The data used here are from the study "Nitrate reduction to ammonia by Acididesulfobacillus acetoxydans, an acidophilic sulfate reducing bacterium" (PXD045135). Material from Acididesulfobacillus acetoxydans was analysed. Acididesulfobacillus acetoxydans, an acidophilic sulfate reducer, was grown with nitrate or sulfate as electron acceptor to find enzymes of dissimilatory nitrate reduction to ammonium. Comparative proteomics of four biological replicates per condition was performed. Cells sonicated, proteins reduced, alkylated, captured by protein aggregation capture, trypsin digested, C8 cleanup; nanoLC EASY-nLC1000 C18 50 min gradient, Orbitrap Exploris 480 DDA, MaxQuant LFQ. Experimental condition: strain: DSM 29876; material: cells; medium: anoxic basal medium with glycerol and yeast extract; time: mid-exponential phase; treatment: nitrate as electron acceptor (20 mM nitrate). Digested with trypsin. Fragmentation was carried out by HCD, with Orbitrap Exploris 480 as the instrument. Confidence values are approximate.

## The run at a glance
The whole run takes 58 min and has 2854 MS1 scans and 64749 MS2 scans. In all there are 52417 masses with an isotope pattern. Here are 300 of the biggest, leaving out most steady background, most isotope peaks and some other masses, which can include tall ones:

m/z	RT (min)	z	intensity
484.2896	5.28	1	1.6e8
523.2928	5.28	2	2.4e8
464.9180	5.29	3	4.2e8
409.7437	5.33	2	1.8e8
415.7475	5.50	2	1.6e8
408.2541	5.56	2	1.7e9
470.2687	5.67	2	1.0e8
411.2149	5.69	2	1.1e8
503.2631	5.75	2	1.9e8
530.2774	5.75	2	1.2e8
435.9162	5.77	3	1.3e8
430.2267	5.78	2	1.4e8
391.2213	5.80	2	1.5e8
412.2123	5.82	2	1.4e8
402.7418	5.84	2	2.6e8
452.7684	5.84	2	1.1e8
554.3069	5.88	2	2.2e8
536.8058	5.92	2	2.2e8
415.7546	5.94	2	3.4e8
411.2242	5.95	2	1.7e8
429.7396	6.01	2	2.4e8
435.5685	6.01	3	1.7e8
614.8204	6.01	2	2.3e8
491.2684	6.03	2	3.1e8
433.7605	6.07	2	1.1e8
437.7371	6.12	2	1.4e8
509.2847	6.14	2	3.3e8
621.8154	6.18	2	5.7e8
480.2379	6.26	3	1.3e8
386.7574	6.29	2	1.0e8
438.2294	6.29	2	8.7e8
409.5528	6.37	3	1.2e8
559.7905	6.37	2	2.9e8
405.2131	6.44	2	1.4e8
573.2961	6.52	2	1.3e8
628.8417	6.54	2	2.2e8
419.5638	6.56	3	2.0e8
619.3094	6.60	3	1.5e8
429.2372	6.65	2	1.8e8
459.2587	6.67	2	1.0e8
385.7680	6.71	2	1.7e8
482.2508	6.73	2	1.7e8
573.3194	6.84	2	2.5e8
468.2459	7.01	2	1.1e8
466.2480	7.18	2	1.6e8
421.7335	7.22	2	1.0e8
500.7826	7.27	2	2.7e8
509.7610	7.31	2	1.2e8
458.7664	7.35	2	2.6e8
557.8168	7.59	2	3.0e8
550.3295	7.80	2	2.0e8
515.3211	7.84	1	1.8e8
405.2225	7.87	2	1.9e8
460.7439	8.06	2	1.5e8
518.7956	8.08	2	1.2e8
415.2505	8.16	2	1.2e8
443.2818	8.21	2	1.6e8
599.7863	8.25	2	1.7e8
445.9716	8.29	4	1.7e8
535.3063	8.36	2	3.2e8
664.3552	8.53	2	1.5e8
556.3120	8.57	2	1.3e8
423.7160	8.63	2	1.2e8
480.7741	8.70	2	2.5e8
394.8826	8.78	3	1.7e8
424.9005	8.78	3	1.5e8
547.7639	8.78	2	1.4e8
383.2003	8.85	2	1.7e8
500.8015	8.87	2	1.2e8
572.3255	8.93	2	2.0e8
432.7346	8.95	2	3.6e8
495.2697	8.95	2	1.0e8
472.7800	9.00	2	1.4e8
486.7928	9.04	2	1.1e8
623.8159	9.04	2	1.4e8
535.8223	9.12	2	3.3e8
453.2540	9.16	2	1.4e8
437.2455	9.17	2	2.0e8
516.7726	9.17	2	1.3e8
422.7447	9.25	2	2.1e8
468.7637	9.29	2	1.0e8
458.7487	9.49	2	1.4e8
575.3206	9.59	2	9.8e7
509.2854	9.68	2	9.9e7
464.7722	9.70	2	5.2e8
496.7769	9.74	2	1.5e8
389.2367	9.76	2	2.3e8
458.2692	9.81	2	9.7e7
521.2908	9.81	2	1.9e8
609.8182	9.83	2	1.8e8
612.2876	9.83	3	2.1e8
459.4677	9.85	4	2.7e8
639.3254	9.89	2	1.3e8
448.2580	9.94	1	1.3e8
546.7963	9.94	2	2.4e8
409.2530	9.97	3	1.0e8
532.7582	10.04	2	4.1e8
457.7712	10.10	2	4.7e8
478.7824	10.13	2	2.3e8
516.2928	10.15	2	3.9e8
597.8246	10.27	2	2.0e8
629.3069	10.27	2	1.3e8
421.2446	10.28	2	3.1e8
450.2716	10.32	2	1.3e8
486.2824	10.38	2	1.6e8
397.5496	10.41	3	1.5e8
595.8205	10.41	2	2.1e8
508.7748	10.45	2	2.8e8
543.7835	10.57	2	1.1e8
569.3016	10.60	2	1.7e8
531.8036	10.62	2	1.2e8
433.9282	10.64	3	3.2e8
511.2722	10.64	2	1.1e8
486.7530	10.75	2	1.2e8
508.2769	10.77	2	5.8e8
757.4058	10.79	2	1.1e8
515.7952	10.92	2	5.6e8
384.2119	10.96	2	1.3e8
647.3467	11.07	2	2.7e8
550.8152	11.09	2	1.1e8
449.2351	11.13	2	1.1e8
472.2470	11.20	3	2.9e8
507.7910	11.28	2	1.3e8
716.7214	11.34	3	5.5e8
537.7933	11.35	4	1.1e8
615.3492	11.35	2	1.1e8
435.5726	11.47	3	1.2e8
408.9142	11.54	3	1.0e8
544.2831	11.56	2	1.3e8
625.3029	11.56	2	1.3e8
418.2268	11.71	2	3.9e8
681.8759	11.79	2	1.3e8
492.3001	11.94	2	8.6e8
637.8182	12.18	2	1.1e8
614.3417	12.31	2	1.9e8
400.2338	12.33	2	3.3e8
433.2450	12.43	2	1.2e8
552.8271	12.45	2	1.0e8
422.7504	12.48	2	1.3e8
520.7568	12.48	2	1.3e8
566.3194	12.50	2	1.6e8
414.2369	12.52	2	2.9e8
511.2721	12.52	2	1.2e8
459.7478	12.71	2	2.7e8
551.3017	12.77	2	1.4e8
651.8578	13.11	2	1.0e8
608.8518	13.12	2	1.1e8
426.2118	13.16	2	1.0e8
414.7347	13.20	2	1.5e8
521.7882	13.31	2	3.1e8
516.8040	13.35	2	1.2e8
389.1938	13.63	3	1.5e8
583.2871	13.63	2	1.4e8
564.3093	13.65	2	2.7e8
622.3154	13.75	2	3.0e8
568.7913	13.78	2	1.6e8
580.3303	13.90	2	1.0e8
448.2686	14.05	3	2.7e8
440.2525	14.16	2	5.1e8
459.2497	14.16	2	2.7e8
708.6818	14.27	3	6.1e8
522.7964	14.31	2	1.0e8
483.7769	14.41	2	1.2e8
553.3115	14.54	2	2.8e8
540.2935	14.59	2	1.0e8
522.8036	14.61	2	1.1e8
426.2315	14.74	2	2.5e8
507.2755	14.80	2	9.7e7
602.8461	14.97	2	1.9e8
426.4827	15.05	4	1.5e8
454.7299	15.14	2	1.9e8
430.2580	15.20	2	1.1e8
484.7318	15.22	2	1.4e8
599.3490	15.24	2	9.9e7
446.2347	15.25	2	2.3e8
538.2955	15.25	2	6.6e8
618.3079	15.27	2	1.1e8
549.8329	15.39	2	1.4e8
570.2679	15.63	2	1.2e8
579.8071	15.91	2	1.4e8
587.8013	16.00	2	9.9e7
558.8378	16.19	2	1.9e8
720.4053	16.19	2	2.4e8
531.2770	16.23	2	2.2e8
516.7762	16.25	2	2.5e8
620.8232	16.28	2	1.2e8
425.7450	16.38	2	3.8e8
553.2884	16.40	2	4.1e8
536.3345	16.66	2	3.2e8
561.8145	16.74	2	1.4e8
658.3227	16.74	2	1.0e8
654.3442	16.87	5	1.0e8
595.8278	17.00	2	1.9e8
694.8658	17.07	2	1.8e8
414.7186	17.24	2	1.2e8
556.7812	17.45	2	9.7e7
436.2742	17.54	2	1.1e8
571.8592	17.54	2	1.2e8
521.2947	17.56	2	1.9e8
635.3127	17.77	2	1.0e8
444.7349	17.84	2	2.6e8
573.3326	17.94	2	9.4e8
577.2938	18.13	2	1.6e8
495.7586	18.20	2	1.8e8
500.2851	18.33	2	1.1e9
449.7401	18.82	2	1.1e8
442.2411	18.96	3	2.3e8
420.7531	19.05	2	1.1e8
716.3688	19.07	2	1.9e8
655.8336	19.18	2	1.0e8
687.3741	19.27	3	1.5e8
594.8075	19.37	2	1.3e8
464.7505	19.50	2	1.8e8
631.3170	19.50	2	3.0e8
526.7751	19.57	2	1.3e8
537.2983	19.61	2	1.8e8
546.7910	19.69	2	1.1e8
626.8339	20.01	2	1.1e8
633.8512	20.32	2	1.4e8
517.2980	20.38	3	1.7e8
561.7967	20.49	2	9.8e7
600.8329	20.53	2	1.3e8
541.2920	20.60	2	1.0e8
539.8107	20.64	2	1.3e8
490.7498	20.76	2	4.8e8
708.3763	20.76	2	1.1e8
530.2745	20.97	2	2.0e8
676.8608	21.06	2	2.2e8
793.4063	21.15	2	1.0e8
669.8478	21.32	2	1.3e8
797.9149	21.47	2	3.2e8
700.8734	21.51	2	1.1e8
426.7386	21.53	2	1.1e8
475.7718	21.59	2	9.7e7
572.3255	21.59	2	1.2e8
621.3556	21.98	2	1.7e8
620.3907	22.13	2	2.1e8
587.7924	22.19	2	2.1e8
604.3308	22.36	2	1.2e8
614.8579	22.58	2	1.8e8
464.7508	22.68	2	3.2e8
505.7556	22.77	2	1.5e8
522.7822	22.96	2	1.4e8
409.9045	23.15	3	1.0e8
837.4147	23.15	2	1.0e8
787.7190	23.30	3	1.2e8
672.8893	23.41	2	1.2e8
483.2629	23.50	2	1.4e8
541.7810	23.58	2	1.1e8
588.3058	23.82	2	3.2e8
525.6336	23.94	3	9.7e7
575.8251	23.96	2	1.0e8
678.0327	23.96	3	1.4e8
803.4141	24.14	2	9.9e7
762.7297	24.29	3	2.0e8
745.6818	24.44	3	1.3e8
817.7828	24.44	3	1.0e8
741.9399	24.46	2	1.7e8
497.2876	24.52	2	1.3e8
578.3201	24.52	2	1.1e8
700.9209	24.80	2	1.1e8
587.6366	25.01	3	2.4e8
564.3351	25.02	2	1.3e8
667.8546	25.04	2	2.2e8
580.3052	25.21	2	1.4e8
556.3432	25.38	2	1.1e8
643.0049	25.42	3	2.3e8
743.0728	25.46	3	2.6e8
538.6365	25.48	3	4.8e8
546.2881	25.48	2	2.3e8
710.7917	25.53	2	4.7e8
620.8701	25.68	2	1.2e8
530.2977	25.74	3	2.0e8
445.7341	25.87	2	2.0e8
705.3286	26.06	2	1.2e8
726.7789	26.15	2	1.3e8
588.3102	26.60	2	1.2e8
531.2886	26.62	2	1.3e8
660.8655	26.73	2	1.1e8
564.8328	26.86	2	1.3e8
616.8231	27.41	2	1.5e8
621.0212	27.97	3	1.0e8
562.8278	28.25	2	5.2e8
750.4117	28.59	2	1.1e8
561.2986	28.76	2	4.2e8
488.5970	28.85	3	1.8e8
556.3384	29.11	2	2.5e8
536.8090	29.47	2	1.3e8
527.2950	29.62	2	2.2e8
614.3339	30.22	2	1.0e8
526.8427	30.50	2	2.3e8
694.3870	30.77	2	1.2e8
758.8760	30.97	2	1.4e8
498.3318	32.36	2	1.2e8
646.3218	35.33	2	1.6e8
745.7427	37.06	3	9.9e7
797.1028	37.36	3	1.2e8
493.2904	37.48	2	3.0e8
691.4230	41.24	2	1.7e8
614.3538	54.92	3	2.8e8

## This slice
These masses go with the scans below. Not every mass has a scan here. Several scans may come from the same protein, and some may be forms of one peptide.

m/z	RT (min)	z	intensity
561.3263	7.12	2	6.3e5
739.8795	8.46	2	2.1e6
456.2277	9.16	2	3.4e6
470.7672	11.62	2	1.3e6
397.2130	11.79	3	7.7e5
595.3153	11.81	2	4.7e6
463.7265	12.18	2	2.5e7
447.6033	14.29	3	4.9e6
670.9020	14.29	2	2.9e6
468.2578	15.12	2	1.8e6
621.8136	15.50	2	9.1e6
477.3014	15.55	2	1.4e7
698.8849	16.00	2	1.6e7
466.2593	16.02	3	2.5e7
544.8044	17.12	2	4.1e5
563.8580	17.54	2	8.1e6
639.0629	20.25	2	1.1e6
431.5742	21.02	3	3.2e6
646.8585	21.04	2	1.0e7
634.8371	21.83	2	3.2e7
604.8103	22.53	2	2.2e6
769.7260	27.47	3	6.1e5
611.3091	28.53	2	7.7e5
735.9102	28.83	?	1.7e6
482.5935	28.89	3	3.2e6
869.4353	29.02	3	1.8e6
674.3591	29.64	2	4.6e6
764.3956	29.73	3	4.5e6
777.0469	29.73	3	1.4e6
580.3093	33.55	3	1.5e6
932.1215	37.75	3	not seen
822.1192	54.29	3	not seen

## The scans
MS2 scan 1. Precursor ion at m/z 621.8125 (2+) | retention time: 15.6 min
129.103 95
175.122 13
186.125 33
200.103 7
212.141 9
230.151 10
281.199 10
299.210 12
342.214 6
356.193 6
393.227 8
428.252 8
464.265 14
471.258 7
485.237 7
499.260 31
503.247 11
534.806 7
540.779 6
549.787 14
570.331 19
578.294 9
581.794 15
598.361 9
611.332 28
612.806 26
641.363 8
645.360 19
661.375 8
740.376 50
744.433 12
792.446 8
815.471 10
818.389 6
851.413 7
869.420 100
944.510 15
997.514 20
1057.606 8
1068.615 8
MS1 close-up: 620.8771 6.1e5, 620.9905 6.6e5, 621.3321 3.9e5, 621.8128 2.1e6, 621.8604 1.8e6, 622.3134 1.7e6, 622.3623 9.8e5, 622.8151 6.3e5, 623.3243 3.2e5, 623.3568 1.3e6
Best candidate: SGTKEEFAFAR (0.99)
Protein: Agmatinase (DEACI_0579, A0A8S0X3B3)
Annotation: 869.42 (y7) | 740.38 (y6) | 499.26 (y8 2+) | 611.33 (y5) | 612.81 (precursor-H2O 2+) | 997.51 (y8) | 549.79 (y9 2+) | 464.27 (y4) | 175.12 (y1) | 503.25 (b5) | 230.15 (internal TK) | 212.14 (internal TK-H2O) | 578.29 (y10 2+) | 393.23 (y3) | 851.41 (y7-H2O) | 485.24 (b5-H2O) | 540.78 (y9-H2O 2+) | 356.19 (b4-H2O)
Probably co-isolated: GKIEAVGGKVEVG, 2+, precursor 621.86. Ions: 186.13 (b2) | 299.21 (b3) | 428.25 (b4) | 598.36 (b6) | 645.36 (y7) | 744.43 (y8) | 815.47 (y9) | 944.51 (y10) | 1068.62 (b11)

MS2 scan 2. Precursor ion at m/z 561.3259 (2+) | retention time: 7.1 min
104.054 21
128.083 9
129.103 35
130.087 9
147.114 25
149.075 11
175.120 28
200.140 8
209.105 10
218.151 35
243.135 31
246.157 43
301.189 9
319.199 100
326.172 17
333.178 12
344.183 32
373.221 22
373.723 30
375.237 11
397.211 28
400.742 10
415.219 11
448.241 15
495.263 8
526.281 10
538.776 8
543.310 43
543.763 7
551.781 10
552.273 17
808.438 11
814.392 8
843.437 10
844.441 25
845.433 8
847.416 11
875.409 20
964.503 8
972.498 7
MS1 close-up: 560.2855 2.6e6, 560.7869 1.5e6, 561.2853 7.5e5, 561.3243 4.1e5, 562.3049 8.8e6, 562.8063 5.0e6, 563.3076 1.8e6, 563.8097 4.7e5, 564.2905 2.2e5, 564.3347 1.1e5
Best candidate: no reliable match

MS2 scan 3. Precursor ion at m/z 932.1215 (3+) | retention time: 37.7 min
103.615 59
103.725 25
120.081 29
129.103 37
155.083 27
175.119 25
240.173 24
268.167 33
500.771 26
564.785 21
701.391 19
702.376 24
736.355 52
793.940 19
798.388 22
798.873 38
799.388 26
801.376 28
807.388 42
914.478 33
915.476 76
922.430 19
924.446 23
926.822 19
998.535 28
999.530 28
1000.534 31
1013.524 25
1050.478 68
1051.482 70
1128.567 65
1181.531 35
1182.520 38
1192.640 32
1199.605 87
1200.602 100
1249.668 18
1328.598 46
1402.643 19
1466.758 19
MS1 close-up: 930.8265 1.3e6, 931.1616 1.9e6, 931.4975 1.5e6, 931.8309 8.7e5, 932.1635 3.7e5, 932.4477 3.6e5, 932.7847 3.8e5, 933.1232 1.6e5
Best candidate: AERDLSELVDAPGIFMGADAPYEEAK (0.90)
Protein: Agmatinase (DEACI_0579, A0A8S0X3B3)
Annotation: 1200.60 (b11 13C) | 1199.61 (b11) | 1051.48 (y10 13C) | 1050.48 (y10) | 1128.57 (b10) | 736.36 (y6) | 1328.60 (y12) | 807.39 (y7) | 129.10 (y1-H2O) | 1181.53 (y11) | 268.17 (internal PGI) | 914.48 (b8) | 120.08 (immonium F) | 801.38 (b7) | 1013.52 (b9) | 798.39 (y15 2+) | 564.79 (b10 2+) | 922.43 (y8) | 1466.76 (b14)

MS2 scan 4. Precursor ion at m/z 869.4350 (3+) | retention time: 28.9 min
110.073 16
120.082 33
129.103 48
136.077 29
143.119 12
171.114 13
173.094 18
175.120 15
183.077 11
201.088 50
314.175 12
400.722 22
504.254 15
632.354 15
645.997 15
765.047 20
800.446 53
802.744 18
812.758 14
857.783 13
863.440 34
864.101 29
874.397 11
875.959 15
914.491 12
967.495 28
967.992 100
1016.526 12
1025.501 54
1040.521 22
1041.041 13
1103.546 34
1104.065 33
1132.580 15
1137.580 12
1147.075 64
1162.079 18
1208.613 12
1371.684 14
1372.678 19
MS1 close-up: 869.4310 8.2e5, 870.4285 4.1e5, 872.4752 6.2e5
Best candidate: not identified

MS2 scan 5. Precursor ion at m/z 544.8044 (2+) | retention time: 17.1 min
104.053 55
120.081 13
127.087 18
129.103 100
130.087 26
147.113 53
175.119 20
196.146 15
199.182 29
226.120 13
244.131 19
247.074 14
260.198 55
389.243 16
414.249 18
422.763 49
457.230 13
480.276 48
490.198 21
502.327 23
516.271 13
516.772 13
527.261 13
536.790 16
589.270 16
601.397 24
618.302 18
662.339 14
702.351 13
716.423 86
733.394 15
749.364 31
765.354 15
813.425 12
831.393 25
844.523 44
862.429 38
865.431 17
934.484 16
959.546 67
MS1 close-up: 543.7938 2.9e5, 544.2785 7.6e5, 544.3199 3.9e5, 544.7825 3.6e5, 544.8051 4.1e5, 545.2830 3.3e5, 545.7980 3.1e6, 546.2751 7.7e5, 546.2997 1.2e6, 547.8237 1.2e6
Best candidate: LIEAALSESR (0.85)
Protein: Penicillin binding protein transpeptidase domain (DEACI_0838, A0A8S0VY89)
Annotation: 480.28 (b5-H2O) | 862.43 (y8) | 199.18 (a2) | 175.12 (y1) | 733.39 (y7) | 662.34 (y6)
Probably co-isolated: MDKDVLELK, 2+, precursor 545.80. Ions: 147.11 (y1) | 247.07 (b2) | 260.20 (y2) | 389.24 (y3) | 490.20 (b4) | 502.33 (y4) | 702.35 (b6) | 716.42 (y6) | 831.39 (b7) | 959.55 (y8)

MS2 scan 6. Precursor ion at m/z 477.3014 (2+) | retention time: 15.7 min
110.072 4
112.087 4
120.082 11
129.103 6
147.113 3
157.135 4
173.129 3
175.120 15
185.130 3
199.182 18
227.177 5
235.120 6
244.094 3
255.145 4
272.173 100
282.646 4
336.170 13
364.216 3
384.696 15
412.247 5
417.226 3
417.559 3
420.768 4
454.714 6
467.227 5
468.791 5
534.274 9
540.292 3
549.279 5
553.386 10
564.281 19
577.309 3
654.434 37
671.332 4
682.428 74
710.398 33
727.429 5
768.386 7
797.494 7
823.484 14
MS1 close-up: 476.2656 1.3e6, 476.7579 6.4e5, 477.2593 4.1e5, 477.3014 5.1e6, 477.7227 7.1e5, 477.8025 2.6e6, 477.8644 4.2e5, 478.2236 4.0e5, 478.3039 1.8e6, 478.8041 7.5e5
Best candidate: ILGLREPR (0.95)
Protein: Phosphate acyltransferase (plsX, A0A8S0X0R7)
Annotation: 272.17 (y2) | 682.43 (b6) | 654.43 (a6) | 710.40 (y6-NH3) | 199.18 (a2) | 175.12 (y1) | 823.48 (y7-NH3) | 553.39 (b5) | 227.18 (b2) | 468.79 (precursor-NH3 2+) | 727.43 (y6) | 412.25 (y7-NH3 2+) | 112.09 (immonium R-NH3) | 255.15 (y2-NH3) | 364.22 (y6 2+) | 540.29 (y4-NH3)

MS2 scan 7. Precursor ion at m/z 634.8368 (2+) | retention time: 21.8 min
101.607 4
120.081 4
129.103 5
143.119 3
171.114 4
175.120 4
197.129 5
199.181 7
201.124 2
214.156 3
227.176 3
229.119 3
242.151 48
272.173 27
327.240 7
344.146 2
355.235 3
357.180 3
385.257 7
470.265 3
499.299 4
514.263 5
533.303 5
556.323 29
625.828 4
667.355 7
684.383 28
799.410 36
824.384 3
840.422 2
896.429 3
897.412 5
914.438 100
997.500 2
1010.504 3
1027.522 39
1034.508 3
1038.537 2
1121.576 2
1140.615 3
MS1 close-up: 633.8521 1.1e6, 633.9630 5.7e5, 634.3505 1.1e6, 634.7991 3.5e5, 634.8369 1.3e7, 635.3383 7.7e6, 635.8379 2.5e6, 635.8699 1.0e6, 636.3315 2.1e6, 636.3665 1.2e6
Best candidate: AGLLDDQGNLPR (0.99)
Protein: Guanine/hypoxanthine permease PbuG (DEACI_0278, A0A8S0XD00)
Annotation: 914.44 (y8) | 242.15 (b3) | 1027.52 (y9) | 799.41 (y7) | 556.32 (y5) | 684.38 (y6) | 272.17 (y2) | 385.26 (y3) | 667.36 (y6-NH3) | 327.24 (a4) | 199.18 (internal LL-CO) | 897.41 (y8-NH3) | 514.26 (y9 2+) | 499.30 (y4) | 175.12 (y1) | 625.83 (precursor-H2O 2+) | 171.11 (internal GL) | 229.12 (internal LD) | 214.16 (a3) | 143.12 (internal GL-CO) | 355.24 (b4) | 470.27 (b5) | 227.18 (internal LL) | 1140.62 (y10) | 896.43 (y8-H2O) | 1010.50 (y9-NH3) | 997.50 (b10) | 344.15 (internal LDD) | 201.12 (internal LD-CO)

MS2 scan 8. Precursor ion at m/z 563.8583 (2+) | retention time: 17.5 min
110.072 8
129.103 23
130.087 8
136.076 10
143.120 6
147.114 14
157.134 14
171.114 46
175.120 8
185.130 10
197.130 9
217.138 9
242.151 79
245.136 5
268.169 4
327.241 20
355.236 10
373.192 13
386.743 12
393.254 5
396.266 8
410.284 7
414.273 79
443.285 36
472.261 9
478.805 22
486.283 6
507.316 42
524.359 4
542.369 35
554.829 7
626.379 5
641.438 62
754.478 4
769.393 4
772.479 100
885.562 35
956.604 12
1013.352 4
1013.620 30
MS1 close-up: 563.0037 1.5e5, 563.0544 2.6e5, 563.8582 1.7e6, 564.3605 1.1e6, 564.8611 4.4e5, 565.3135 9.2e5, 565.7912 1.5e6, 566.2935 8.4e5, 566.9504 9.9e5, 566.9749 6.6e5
Best candidate: LGALMVKPGLK (0.99)
Protein: Phosphate acyltransferase (plsX, A0A8S0X0R7)
Annotation: 772.48 (y7) | 242.15 (b3) | 414.27 (y4) | 641.44 (y6) | 171.11 (b2) | 507.32 (y10 2+) | 443.29 (y8 2+) | 885.56 (y8) | 542.37 (y5) | 1013.62 (y10) | 129.10 (y1-H2O) | 478.81 (y9 2+) | 327.24 (a4) | 157.13 (internal AL-CO) | 147.11 (y1) | 373.19 (internal GALM) | 386.74 (y7 2+) | 956.60 (y9) | 355.24 (b4) | 185.13 (internal AL) | 130.09 (y1-NH3) | 143.12 (a2) | 268.17 (internal PGL)

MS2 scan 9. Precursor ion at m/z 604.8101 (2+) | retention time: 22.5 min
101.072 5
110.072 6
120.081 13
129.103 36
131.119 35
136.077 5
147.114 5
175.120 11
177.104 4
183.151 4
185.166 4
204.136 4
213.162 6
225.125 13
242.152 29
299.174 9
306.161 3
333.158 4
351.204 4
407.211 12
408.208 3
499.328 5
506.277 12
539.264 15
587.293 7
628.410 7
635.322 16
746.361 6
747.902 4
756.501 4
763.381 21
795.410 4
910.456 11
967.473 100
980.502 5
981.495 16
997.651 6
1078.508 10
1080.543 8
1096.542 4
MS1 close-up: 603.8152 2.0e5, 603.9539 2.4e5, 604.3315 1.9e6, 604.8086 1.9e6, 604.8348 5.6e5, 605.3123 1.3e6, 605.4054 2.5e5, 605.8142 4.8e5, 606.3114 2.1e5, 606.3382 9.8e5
Best candidate: LQGFQEVTMR (0.99)
Protein: Bacterial regulatory proteins, tetR family (DEACI_3333, A0A8S0WQJ0)
Annotation: 967.47 (y8) | 242.15 (b2) | 763.38 (y6) | 635.32 (y5) | 539.26 (y9-H2O 2+) | 120.08 (immonium F) | 225.13 (b2-NH3) | 407.21 (y3) | 506.28 (y4) | 175.12 (y1) | 910.46 (y7) | 1078.51 (y9-NH3) | 299.17 (b3) | 746.36 (y6-NH3) | 101.07 (immonium Q) | 333.16 (internal QGF) | 306.16 (y2)

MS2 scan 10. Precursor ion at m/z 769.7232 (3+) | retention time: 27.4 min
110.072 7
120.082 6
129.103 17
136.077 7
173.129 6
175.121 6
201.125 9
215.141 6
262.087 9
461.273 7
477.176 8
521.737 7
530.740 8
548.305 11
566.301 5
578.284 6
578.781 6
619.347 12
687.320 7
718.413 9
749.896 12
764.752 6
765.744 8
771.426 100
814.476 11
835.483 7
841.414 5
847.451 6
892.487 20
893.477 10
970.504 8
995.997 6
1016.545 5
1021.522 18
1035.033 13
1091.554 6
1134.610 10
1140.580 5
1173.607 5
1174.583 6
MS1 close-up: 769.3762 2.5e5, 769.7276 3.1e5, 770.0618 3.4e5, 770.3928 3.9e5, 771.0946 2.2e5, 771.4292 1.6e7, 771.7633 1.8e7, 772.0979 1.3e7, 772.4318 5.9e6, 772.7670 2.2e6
Best candidate: NM[Oxidation]TNPISGQTLIESSVASGTVGK (0.90)
Protein: Prepilin-type N-terminal cleavage/methylation domain protein (DEACI_1505, A0A8S0WG41)
Annotation: 892.49 (y10) | 1021.52 (y11) | 129.10 (y1-H2O) | 619.35 (y7) | 548.31 (y6) | 1134.61 (y12) | 718.41 (y8) | 262.09 (b2) | 477.18 (b4) | 461.27 (y5) | 687.32 (b6)

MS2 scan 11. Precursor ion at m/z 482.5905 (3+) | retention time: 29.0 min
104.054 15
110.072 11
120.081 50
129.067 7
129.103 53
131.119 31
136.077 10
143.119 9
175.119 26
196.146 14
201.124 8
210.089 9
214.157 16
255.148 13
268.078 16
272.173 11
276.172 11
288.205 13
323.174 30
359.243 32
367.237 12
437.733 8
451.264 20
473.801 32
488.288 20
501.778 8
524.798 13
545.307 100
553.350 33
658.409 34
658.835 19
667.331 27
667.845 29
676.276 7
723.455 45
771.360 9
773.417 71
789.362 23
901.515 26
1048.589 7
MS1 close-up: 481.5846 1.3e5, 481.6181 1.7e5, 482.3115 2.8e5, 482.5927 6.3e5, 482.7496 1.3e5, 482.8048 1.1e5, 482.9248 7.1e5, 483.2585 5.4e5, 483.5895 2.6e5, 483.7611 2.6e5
Best candidate: not identified

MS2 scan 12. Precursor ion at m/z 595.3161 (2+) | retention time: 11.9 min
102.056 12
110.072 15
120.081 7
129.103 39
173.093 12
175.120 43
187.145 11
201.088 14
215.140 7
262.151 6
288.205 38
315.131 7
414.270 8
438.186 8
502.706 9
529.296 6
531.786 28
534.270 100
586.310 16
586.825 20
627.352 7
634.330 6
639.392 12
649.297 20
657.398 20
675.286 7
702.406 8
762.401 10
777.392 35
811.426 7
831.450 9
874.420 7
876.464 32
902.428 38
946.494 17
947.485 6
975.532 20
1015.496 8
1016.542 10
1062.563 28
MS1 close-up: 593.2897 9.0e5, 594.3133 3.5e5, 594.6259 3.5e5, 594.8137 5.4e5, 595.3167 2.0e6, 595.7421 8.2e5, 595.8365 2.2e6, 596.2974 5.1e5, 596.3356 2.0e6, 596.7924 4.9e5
Best candidate: SRDEAITELR (0.99)
Protein: Cyclic di-GMP phosphodiesterase response regulator RpfG (DEACI_0149, A0A8S0VVH9)
Annotation: 175.12 (y1) | 288.21 (y2) | 902.43 (b8) | 946.49 (y8) | 586.31 (precursor-H2O 2+) | 102.06 (immonium E) | 831.45 (y7) | 1015.50 (b9) | 702.41 (y6)
Probably co-isolated: KSVVKDPFDR, 2+, precursor 595.83. Ions: 414.27 (b4) | 534.27 (y4) | 649.30 (y5) | 657.40 (b6) | 777.39 (y6) | 876.46 (y7) | 975.53 (y8) | 1016.54 (b9) | 1062.56 (y9)

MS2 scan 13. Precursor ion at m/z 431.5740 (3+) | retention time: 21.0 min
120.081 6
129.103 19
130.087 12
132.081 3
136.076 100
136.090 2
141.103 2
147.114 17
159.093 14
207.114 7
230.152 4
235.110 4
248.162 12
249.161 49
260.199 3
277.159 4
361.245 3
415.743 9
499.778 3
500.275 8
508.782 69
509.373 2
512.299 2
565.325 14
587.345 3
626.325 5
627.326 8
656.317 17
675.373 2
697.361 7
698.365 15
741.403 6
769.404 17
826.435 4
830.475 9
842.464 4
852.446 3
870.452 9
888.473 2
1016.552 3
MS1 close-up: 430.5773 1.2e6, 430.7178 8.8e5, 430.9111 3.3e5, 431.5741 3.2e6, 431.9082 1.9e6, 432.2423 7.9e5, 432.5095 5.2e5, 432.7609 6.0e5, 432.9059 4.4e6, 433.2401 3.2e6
Best candidate: YIWSRPEITK (0.99)
Protein: Spore cortex-lytic enzyme (DEACI_0390, A0A8S0VVL5)
Annotation: 136.08 (immonium Y) | 508.78 (y8 2+) | 249.16 (a2) | 129.10 (y1-H2O) | 147.11 (y1) | 159.09 (immonium W) | 565.33 (y9 2+) | 248.16 (y2) | 130.09 (y1-NH3) | 415.74 (y7 2+) | 830.48 (y7) | 500.28 (y8-NH3 2+) | 277.16 (b2) | 230.15 (y2-H2O) | 499.78 (y8-H2O 2+) | 1016.55 (y8) | 587.35 (y5) | 361.25 (y3)

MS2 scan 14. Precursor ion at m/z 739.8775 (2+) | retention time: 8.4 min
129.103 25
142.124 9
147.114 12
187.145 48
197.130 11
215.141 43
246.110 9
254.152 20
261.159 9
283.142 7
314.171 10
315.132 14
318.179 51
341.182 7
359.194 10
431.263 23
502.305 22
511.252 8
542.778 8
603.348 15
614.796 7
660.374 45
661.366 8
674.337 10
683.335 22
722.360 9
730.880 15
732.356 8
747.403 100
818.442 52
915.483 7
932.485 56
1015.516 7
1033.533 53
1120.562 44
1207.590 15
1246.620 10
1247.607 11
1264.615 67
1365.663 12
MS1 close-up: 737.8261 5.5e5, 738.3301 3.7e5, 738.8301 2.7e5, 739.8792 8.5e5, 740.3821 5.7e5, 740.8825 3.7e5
Best candidate: LTGSSTNASGTALGNK (0.99)
Protein: Spore cortex-lytic enzyme (DEACI_0390, A0A8S0VVL5)
Annotation: 747.40 (y8) | 1264.62 (y14) | 932.49 (y10) | 1033.53 (y11) | 818.44 (y9) | 318.18 (y3) | 187.15 (a2) | 660.37 (y7) | 1120.56 (y12) | 215.14 (b2) | 129.10 (y1-H2O) | 431.26 (y4) | 683.34 (y15 2+) | 502.31 (y5) | 254.15 (b3-H2O) | 1207.59 (y13) | 603.35 (y6) | 730.88 (precursor-H2O 2+) | 147.11 (y1) | 1365.66 (y15) | 1247.61 (y14-NH3) | 197.13 (b2-H2O) | 359.19 (b4) | 674.34 (y15-H2O 2+) | 1246.62 (y14-H2O) | 261.16 (y2) | 246.11 (internal TGS) | 732.36 (b8) | 341.18 (b4-H2O) | 1015.52 (y11-H2O)

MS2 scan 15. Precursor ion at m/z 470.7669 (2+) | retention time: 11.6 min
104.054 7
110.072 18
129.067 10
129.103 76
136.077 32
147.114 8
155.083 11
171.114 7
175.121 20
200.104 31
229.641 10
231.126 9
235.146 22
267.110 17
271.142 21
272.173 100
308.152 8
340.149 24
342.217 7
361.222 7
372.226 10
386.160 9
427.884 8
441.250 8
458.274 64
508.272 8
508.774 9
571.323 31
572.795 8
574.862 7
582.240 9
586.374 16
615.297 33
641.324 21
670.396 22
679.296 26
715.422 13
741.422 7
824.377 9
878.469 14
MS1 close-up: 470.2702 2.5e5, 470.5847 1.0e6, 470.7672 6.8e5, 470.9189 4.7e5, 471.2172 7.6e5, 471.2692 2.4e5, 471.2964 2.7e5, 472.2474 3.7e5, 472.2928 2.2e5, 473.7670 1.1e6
Best candidate: AGAAVAIDPR (0.99)
Protein: Penicillin binding protein transpeptidase domain (DEACI_0838, A0A8S0VY89)
Annotation: 272.17 (y2) | 200.10 (b3) | 571.32 (y5) | 670.40 (y6) | 271.14 (b4) | 175.12 (y1) | 129.07 (b2) | 441.25 (b6)
Probably co-isolated: KHEHYEKPSVR, 3+, precursor 470.58. Ions: 361.22 (y3) | 458.27 (y4) | 586.37 (y5) | 824.38 (b6)

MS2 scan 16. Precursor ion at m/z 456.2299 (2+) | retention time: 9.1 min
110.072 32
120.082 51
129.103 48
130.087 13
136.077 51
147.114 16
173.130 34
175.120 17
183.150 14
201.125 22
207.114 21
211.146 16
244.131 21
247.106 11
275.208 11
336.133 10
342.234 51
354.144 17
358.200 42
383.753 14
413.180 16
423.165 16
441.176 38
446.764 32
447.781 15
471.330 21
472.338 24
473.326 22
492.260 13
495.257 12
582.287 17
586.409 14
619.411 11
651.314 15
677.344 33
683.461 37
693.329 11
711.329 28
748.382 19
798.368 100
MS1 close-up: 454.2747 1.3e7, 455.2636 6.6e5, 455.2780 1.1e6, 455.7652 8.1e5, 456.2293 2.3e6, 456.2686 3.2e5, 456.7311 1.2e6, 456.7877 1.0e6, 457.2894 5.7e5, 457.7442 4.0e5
Best candidate: LSESHPIE (0.99)
Protein: Bacterial regulatory proteins, tetR family (DEACI_3333, A0A8S0WQJ0)
Annotation: 798.37 (y7) | 358.20 (y3) | 441.18 (internal SESH) | 173.13 (a2) | 110.07 (immonium H) | 711.33 (y6) | 201.13 (b2) | 354.14 (internal ESH) | 582.29 (y5) | 651.31 (b6) | 495.26 (y4) | 693.33 (y6-H2O) | 336.13 (internal ESH-H2O)

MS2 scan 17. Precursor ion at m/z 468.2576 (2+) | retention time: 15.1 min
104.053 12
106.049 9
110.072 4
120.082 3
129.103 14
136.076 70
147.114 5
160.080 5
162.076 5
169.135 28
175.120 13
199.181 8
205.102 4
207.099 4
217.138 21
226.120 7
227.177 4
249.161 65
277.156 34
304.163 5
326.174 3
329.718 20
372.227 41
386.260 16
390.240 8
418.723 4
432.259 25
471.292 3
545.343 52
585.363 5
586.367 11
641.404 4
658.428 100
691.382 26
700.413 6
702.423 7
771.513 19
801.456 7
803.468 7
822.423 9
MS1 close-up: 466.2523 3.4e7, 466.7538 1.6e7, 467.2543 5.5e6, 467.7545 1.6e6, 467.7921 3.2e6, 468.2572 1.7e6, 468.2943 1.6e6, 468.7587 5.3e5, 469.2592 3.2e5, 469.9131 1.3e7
Best candidate: LMGYVPQK (0.99)
Protein: ABC transporter (DEACI_2646, A0A8S0Y3E8)
Annotation: 136.08 (immonium Y) | 372.23 (y3) | 691.38 (y6) | 217.14 (a2) | 129.10 (y1-H2O) | 104.05 (immonium M) | 822.42 (y7) | 147.11 (y1) | 471.29 (y4)

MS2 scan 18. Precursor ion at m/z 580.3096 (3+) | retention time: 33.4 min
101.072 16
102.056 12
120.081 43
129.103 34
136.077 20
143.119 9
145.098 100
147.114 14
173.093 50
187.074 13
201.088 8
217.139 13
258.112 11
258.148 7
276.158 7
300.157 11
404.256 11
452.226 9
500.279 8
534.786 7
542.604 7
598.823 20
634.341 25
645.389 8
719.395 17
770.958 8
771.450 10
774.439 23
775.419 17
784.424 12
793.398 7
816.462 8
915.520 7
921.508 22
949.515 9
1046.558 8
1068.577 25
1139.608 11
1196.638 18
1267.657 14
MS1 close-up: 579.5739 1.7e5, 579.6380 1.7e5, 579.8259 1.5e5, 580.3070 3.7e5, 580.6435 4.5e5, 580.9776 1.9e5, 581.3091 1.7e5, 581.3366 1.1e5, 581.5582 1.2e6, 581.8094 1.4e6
Best candidate: TAEGLAGAFFEQIKEK (0.99)
Protein: Phosphate acyltransferase (plsX, A0A8S0X0R7)
Annotation: 145.10 (a2) | 173.09 (b2) | 120.08 (immonium F) | 129.10 (y1-H2O) | 634.34 (y11 2+) | 1068.58 (y8) | 774.44 (y6) | 921.51 (y7) | 598.82 (y10 2+) | 1196.64 (y10) | 719.40 (y13 2+) | 101.07 (immonium Q) | 1267.66 (y11) | 147.11 (y1) | 187.07 (internal EG) | 102.06 (immonium E) | 300.16 (internal EGL) | 258.11 (internal EQ) | 1139.61 (y9) | 404.26 (y3) | 201.09 (internal AE) | 645.39 (y5) | 258.15 (y2-H2O) | 276.16 (y2) | 534.79 (y8 2+)

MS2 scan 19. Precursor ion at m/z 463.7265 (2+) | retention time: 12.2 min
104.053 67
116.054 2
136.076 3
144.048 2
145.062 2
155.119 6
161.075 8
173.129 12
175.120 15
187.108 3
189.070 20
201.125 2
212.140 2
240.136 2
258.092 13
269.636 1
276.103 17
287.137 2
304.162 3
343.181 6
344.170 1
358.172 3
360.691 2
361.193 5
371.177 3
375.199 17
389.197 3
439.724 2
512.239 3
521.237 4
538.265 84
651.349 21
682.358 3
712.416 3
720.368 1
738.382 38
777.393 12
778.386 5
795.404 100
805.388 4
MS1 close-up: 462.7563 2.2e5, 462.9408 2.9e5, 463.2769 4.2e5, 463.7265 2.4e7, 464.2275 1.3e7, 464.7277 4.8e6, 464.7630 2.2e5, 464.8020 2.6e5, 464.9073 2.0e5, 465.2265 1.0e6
Best candidate: MGSIYAER (0.99)
Protein: Phosphate acyltransferase (plsX, A0A8S0X0R7)
Annotation: 795.40 (y7) | 538.27 (y4) | 104.05 (immonium M) | 738.38 (y6) | 651.35 (y5) | 189.07 (b2) | 375.20 (y3) | 276.10 (b3) | 175.12 (y1) | 258.09 (b3-H2O) | 173.13 (internal SI-CO) | 777.39 (y7-H2O) | 161.08 (a2) | 521.24 (y4-NH3) | 304.16 (y2) | 389.20 (y7-H2O 2+) | 358.17 (y3-NH3) | 136.08 (immonium Y) | 371.18 (b4-H2O) | 201.13 (internal SI) | 360.69 (y6-H2O 2+) | 145.06 (internal GS) | 287.14 (y2-NH3) | 720.37 (y6-H2O) | 269.64 (y4 2+)

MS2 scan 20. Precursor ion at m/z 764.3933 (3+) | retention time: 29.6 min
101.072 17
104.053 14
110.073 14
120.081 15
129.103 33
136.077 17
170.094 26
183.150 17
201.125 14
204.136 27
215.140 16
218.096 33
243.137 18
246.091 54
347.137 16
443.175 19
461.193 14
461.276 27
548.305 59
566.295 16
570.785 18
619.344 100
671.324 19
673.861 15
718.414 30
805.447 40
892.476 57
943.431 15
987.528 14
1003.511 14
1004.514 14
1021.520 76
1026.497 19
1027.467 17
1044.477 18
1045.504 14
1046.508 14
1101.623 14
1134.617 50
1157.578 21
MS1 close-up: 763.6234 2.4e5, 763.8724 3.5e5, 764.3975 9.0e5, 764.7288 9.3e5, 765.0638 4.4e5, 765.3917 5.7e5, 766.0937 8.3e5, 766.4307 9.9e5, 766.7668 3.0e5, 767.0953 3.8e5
Relative to scan 10, this peptide measures about 15.99 Da lighter. Shared peaks include scan 10's y5, y6, y7, y8, y10, y11 and y12. Moved by the same mass: that scan's b2 to 246.09, b6 to 671.32.
Best candidate: NMTNPISGQTLIESSVASGTVGK (0.99)
Protein: Prepilin-type N-terminal cleavage/methylation domain protein (DEACI_1505, A0A8S0WG41)
Annotation: 619.34 (y7) | 1021.52 (y11) | 548.31 (y6) | 892.48 (y10) | 246.09 (b2) | 1134.62 (y12) | 805.45 (y9) | 218.10 (a2) | 129.10 (y1-H2O) | 718.41 (y8) | 461.28 (y5) | 204.14 (y2) | 1157.58 (b11) | 671.32 (b6) | 443.18 (b4-H2O) | 243.14 (internal IE) | 1044.48 (b10) | 101.07 (immonium Q) | 1027.47 (b10-NH3) | 347.14 (b3) | 215.14 (internal TL) | 943.43 (b9) | 1004.51 (y11-H2O 13C) | 104.05 (immonium M) | 1003.51 (y11-H2O) | 201.13 (internal IS)

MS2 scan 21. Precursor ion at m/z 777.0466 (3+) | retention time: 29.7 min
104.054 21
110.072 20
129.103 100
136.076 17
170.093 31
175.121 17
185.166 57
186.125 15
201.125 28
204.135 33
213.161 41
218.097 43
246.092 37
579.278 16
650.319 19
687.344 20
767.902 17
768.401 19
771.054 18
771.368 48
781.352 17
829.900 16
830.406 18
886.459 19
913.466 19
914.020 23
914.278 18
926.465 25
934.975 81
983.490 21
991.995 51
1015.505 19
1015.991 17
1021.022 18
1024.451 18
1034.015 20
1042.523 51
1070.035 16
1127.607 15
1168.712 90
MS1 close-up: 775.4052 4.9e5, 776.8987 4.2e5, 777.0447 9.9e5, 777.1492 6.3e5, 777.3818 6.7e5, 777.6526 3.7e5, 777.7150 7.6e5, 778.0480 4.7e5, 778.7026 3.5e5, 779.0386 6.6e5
Best candidate: NMTNPISGQTLIESSVASGTVGK and a potassium ion in place of a proton (+37.956 Da), position not fixed by the fragments (0.40)
Protein: Prepilin-type N-terminal cleavage/methylation domain protein (DEACI_1505, A0A8S0WG41), if the peptide is right
Annotation: 129.10 (y1-H2O) | 934.98 (y19 2+) | 992.00 (y20 2+) | 1042.52 (y21 2+) | 771.37 (precursor-NH3 3+) | 218.10 (a2) | 246.09 (b2) | 204.14 (y2) | 926.47 (y19-NH3 2+) | 104.05 (immonium M) | 983.49 (y20-NH3 2+) | 1034.02 (y21-NH3 2+) | 886.46 (y18 2+) | 771.05 (precursor-H2O 3+) | 830.41 (y17 2+ 13C) | 829.90 (y17 2+) | 186.13 (y2-H2O)

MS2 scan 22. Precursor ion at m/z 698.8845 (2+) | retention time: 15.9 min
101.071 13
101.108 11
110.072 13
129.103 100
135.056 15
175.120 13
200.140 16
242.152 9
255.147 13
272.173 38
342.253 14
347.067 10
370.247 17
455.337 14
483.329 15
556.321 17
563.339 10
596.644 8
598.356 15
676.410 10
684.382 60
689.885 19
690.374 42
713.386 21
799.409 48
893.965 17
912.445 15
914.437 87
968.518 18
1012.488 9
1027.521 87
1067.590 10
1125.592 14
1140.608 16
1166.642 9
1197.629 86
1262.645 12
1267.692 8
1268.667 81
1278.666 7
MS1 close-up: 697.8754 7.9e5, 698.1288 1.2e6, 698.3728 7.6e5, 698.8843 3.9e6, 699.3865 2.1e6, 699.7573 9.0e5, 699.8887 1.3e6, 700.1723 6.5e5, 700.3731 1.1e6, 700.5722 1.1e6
Compared with scan 7, this peptide measures about 128.10 Da heavier. Shared peaks include that scan's y1, y2, y5, y6, y7, y8, y9 and y10. Shifted by that mass: that scan's b3 to 370.25 (b4 here), b4 to 483.33 (b5 here), b5 to 598.36 (b6 here), b10 to 1125.59 (b11 here).
Best candidate: KAGLLDDQGNLPR (0.99)
Protein: Guanine/hypoxanthine permease PbuG (DEACI_0278, A0A8S0XD00)
Annotation: 914.44 (y8) | 1027.52 (y9) | 1197.63 (y11) | 1268.67 (y12) | 684.38 (y6) | 799.41 (y7) | 690.37 (precursor-NH3 2+) | 272.17 (y2) | 713.39 (b7) | 689.89 (precursor-H2O 2+) | 370.25 (b4) | 556.32 (y5) | 200.14 (b2) | 1140.61 (y10) | 598.36 (b6) | 483.33 (b5) | 455.34 (a5) | 1125.59 (b11) | 342.25 (a4) | 175.12 (y1) | 255.15 (y2-NH3) | 101.07 (immonium Q) | 101.11 (a1) | 242.15 (internal AGL)

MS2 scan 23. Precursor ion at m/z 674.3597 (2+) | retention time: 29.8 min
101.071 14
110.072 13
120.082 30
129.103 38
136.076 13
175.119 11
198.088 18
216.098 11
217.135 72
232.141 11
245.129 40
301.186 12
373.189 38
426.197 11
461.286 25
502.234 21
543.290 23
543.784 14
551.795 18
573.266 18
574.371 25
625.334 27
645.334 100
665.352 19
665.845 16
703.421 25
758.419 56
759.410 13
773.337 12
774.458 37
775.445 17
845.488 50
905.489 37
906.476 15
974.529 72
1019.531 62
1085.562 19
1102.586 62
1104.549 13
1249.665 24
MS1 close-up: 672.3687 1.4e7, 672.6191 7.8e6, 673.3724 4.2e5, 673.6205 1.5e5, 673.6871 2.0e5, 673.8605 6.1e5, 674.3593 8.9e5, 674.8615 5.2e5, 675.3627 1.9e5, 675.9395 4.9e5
Best candidate: ASGLNFIGNIEGR (0.99)
Protein: Phosphate acyltransferase (plsX, A0A8S0X0R7)
Annotation: 645.33 (y6) | 1019.53 (y9) | 758.42 (y7) | 905.49 (y8) | 120.08 (immonium F) | 665.35 (precursor-H2O 2+) | 198.09 (b3-H2O) | 573.27 (b6-NH3) | 665.85 (precursor-NH3 2+) | 175.12 (y1) | 426.20 (b5-NH3) | 216.10 (b3) | 232.14 (y2)

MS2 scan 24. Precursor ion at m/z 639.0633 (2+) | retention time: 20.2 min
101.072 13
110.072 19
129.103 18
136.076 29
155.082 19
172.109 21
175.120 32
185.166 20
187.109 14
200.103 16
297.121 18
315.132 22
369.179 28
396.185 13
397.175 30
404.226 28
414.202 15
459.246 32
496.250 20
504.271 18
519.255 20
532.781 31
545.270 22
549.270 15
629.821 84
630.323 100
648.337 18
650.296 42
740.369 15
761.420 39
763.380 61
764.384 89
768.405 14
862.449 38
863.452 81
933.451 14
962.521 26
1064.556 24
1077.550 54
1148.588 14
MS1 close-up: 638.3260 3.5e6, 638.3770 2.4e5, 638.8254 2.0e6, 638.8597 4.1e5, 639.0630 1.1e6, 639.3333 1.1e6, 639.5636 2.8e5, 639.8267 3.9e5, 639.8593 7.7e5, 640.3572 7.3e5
Best candidate: unassigned
Part of the spectrum fits: QADVVLMDTAGR, 2+, precursor 638.33. Ions: 175.12 (y1) | 200.10 (b2) | 315.13 (b3) | 404.23 (y4) | 519.26 (y5) | 650.30 (y6) | 763.38 (y7) | 862.45 (y8)

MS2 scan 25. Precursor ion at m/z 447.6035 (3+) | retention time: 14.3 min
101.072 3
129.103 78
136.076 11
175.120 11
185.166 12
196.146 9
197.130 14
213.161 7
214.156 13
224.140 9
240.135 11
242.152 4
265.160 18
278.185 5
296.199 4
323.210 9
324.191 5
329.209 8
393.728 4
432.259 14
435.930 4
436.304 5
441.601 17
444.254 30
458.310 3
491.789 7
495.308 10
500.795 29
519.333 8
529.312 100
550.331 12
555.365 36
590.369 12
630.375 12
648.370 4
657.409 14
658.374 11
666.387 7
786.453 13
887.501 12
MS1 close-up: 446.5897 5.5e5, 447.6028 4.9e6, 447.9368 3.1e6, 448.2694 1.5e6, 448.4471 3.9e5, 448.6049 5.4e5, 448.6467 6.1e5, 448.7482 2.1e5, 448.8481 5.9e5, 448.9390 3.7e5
Best candidate: QLVLTEKPSVAR (0.99)
Protein: DNA topoisomerase 3 (topB, A0A8S0VX17)
Annotation: 529.31 (y5) | 444.25 (y8 2+) | 500.80 (y9 2+) | 265.16 (y5 2+) | 441.60 (precursor-H2O 3+) | 657.41 (y6) | 432.26 (y4) | 786.45 (y7) | 214.16 (a2) | 887.50 (y8) | 550.33 (y10 2+) | 185.17 (internal LV-CO) | 175.12 (y1) | 224.14 (b2-H2O) | 323.21 (b3-H2O) | 329.21 (y6 2+) | 491.79 (y9-H2O 2+) | 666.39 (b6-H2O) | 213.16 (internal LV) | 324.19 (b3-NH3) | 242.15 (b2) | 393.73 (y7 2+) | 101.07 (a1)
Probably co-isolated: RLPQYKPAVLR, 3+, precursor 447.61. Ions: 458.31 (y4) | 495.31 (b4) | 555.37 (y5) | 658.37 (b5)

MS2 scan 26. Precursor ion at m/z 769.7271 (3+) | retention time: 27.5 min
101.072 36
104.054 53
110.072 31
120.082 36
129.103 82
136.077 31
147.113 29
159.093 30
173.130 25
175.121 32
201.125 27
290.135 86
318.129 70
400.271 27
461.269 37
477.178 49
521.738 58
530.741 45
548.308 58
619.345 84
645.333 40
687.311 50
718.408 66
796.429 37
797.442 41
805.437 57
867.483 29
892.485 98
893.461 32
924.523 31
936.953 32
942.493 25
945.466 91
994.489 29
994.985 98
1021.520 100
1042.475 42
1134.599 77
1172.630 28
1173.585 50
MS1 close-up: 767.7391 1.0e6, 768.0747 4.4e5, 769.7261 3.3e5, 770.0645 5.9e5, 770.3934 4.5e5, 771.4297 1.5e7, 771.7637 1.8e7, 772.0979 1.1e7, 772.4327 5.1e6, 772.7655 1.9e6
Same precursor as scan 10 and at about the same time. Recurring here: that scan's b6, y5, y6, y7, y8, y10, y11 and y12.
Best candidate: NM[Oxidation]TNPISGQTLIESSVASGTVGK (0.99)
Protein: Prepilin-type N-terminal cleavage/methylation domain protein (DEACI_1505, A0A8S0WG41)
Annotation: 1021.52 (y11) | 892.49 (y10) | 619.35 (y7) | 129.10 (y1-H2O) | 1134.60 (y12) | 718.41 (y8) | 548.31 (y6) | 805.44 (y9) | 104.05 (immonium M) | 687.31 (b6) | 477.18 (b4) | 1042.48 (b10-H2O) | 461.27 (y5) | 101.07 (immonium Q) | 147.11 (y1) | 867.48 (y18 2+) | 201.13 (internal IS) | 173.13 (internal IS-CO)

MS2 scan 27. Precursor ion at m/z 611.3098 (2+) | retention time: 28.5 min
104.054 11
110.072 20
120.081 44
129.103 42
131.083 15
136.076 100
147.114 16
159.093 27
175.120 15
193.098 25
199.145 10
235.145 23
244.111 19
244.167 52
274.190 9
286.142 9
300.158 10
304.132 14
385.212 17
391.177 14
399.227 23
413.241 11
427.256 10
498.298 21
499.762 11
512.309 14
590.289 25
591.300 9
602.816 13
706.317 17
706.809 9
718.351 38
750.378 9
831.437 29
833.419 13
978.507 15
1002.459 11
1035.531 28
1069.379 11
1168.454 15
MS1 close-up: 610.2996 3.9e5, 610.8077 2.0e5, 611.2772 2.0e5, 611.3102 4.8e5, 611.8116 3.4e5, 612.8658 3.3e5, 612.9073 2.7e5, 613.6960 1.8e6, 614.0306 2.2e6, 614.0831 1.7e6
Best candidate: WGFLQSDNVR (0.99)
Protein: CoB--CoM heterodisulfide reductase-like protein (DEACI_1299, A0A8S0XXL2)
Annotation: 120.08 (immonium F) | 718.35 (y6) | 831.44 (y7) | 1035.53 (y9) | 159.09 (immonium W) | 590.29 (y5) | 244.11 (b2) | 978.51 (y8) | 175.12 (y1) | 391.18 (b3) | 274.19 (y2)

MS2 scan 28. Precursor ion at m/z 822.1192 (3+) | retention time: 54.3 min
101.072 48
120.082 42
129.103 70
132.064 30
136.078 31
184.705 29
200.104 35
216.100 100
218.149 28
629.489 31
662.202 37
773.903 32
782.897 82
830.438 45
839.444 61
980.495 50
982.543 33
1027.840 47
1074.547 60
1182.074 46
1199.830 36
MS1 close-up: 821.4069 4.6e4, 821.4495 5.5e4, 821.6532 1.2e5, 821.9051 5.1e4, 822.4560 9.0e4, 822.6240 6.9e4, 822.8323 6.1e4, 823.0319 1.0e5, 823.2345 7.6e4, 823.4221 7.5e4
Best candidate: no confident match

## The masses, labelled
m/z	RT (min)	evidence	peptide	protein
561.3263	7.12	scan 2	not assigned	-
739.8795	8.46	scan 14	LTGSSTNASGTALGNK	Spore cortex-lytic enzyme (A0A8S0VVL5)
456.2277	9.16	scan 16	LSESHPIE	Bacterial regulatory proteins, tetR family (A0A8S0WQJ0)
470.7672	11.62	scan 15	AGAAVAIDPR	Penicillin binding protein transpeptidase domain (A0A8S0VY89)
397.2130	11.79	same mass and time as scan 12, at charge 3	SRDEAITELR	Cyclic di-GMP phosphodiesterase response regulator RpfG (A0A8S0VVH9)
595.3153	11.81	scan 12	SRDEAITELR	Cyclic di-GMP phosphodiesterase response regulator RpfG (A0A8S0VVH9)
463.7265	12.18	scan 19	MGSIYAER	plsX
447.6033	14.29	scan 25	QLVLTEKPSVAR	topB
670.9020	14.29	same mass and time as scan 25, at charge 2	QLVLTEKPSVAR	topB
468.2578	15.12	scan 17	LMGYVPQK	ABC transporter (A0A8S0Y3E8)
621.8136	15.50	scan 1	SGTKEEFAFAR	Agmatinase (A0A8S0X3B3)
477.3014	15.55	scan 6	ILGLREPR	plsX
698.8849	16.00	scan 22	KAGLLDDQGNLPR	Guanine/hypoxanthine permease PbuG (A0A8S0XD00)
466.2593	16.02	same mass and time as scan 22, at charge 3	KAGLLDDQGNLPR	Guanine/hypoxanthine permease PbuG (A0A8S0XD00)
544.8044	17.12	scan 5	LIEAALSESR	Penicillin binding protein transpeptidase domain (A0A8S0VY89)
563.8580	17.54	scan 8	LGALMVKPGLK	plsX
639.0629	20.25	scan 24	not assigned	-
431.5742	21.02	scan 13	YIWSRPEITK	Spore cortex-lytic enzyme (A0A8S0VVL5)
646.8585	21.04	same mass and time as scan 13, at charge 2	YIWSRPEITK	Spore cortex-lytic enzyme (A0A8S0VVL5)
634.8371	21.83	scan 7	AGLLDDQGNLPR	Guanine/hypoxanthine permease PbuG (A0A8S0XD00)
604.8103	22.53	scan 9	LQGFQEVTMR	Bacterial regulatory proteins, tetR family (A0A8S0WQJ0)
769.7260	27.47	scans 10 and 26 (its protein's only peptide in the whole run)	NM[Oxidation]TNPISGQTLIESSVASGTVGK	Prepilin-type N-terminal cleavage/methylation domain protein (A0A8S0WG41) (rests on one peptide)
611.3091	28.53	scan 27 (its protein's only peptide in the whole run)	WGFLQSDNVR	CoB--CoM heterodisulfide reductase-like protein (A0A8S0XXL2) (rests on one peptide)
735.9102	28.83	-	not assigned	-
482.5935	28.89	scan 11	not assigned	-
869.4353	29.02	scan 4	not assigned	-
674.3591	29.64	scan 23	ASGLNFIGNIEGR	plsX
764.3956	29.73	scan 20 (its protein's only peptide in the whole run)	NMTNPISGQTLIESSVASGTVGK	Prepilin-type N-terminal cleavage/methylation domain protein (A0A8S0WG41) (rests on one peptide)
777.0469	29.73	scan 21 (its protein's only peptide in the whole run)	NMTNPISGQTLIESSVASGTVGK, carrying a potassium ion in place of a proton (+37.956 Da) at an undetermined site (only a guess)	Prepilin-type N-terminal cleavage/methylation domain protein (A0A8S0WG41), if the peptide is right (rests on one peptide)
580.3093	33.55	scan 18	TAEGLAGAFFEQIKEK	plsX
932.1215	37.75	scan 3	AERDLSELVDAPGIFMGADAPYEEAK	Agmatinase (A0A8S0X3B3)
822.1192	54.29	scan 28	not assigned	-

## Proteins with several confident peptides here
- Scans 1 and 3: 2 peptides of Agmatinase (DEACI_0579, A0A8S0X3B3). These scans cover residues 2-27 and 178-188 of its 290 residues.
- Scans 5 and 15: 2 peptides of Penicillin binding protein transpeptidase domain (DEACI_0838, A0A8S0VY89). These scans cover residues 152-161 and 459-468 of its 468 residues.
- Scans 6, 8, 18, 19 and 23: 5 peptides of Phosphate acyltransferase (plsX, A0A8S0X0R7). These scans cover residues 158-173, 199-211, 234-249 and 258-268 of its 331 residues.
- Scans 7 and 22: 2 peptides of Guanine/hypoxanthine permease PbuG (DEACI_0278, A0A8S0XD00). These scans cover residues 281-293 of its 445 residues.
- Scans 9 and 16: 2 peptides of Bacterial regulatory proteins, tetR family (DEACI_3333, A0A8S0WQJ0). These scans cover residues 27-36 and 213-220 of its 220 residues.
- Scans 13 and 14: 2 peptides of Spore cortex-lytic enzyme (DEACI_0390, A0A8S0VVL5). These scans cover residues 96-111 and 210-219 of its 227 residues.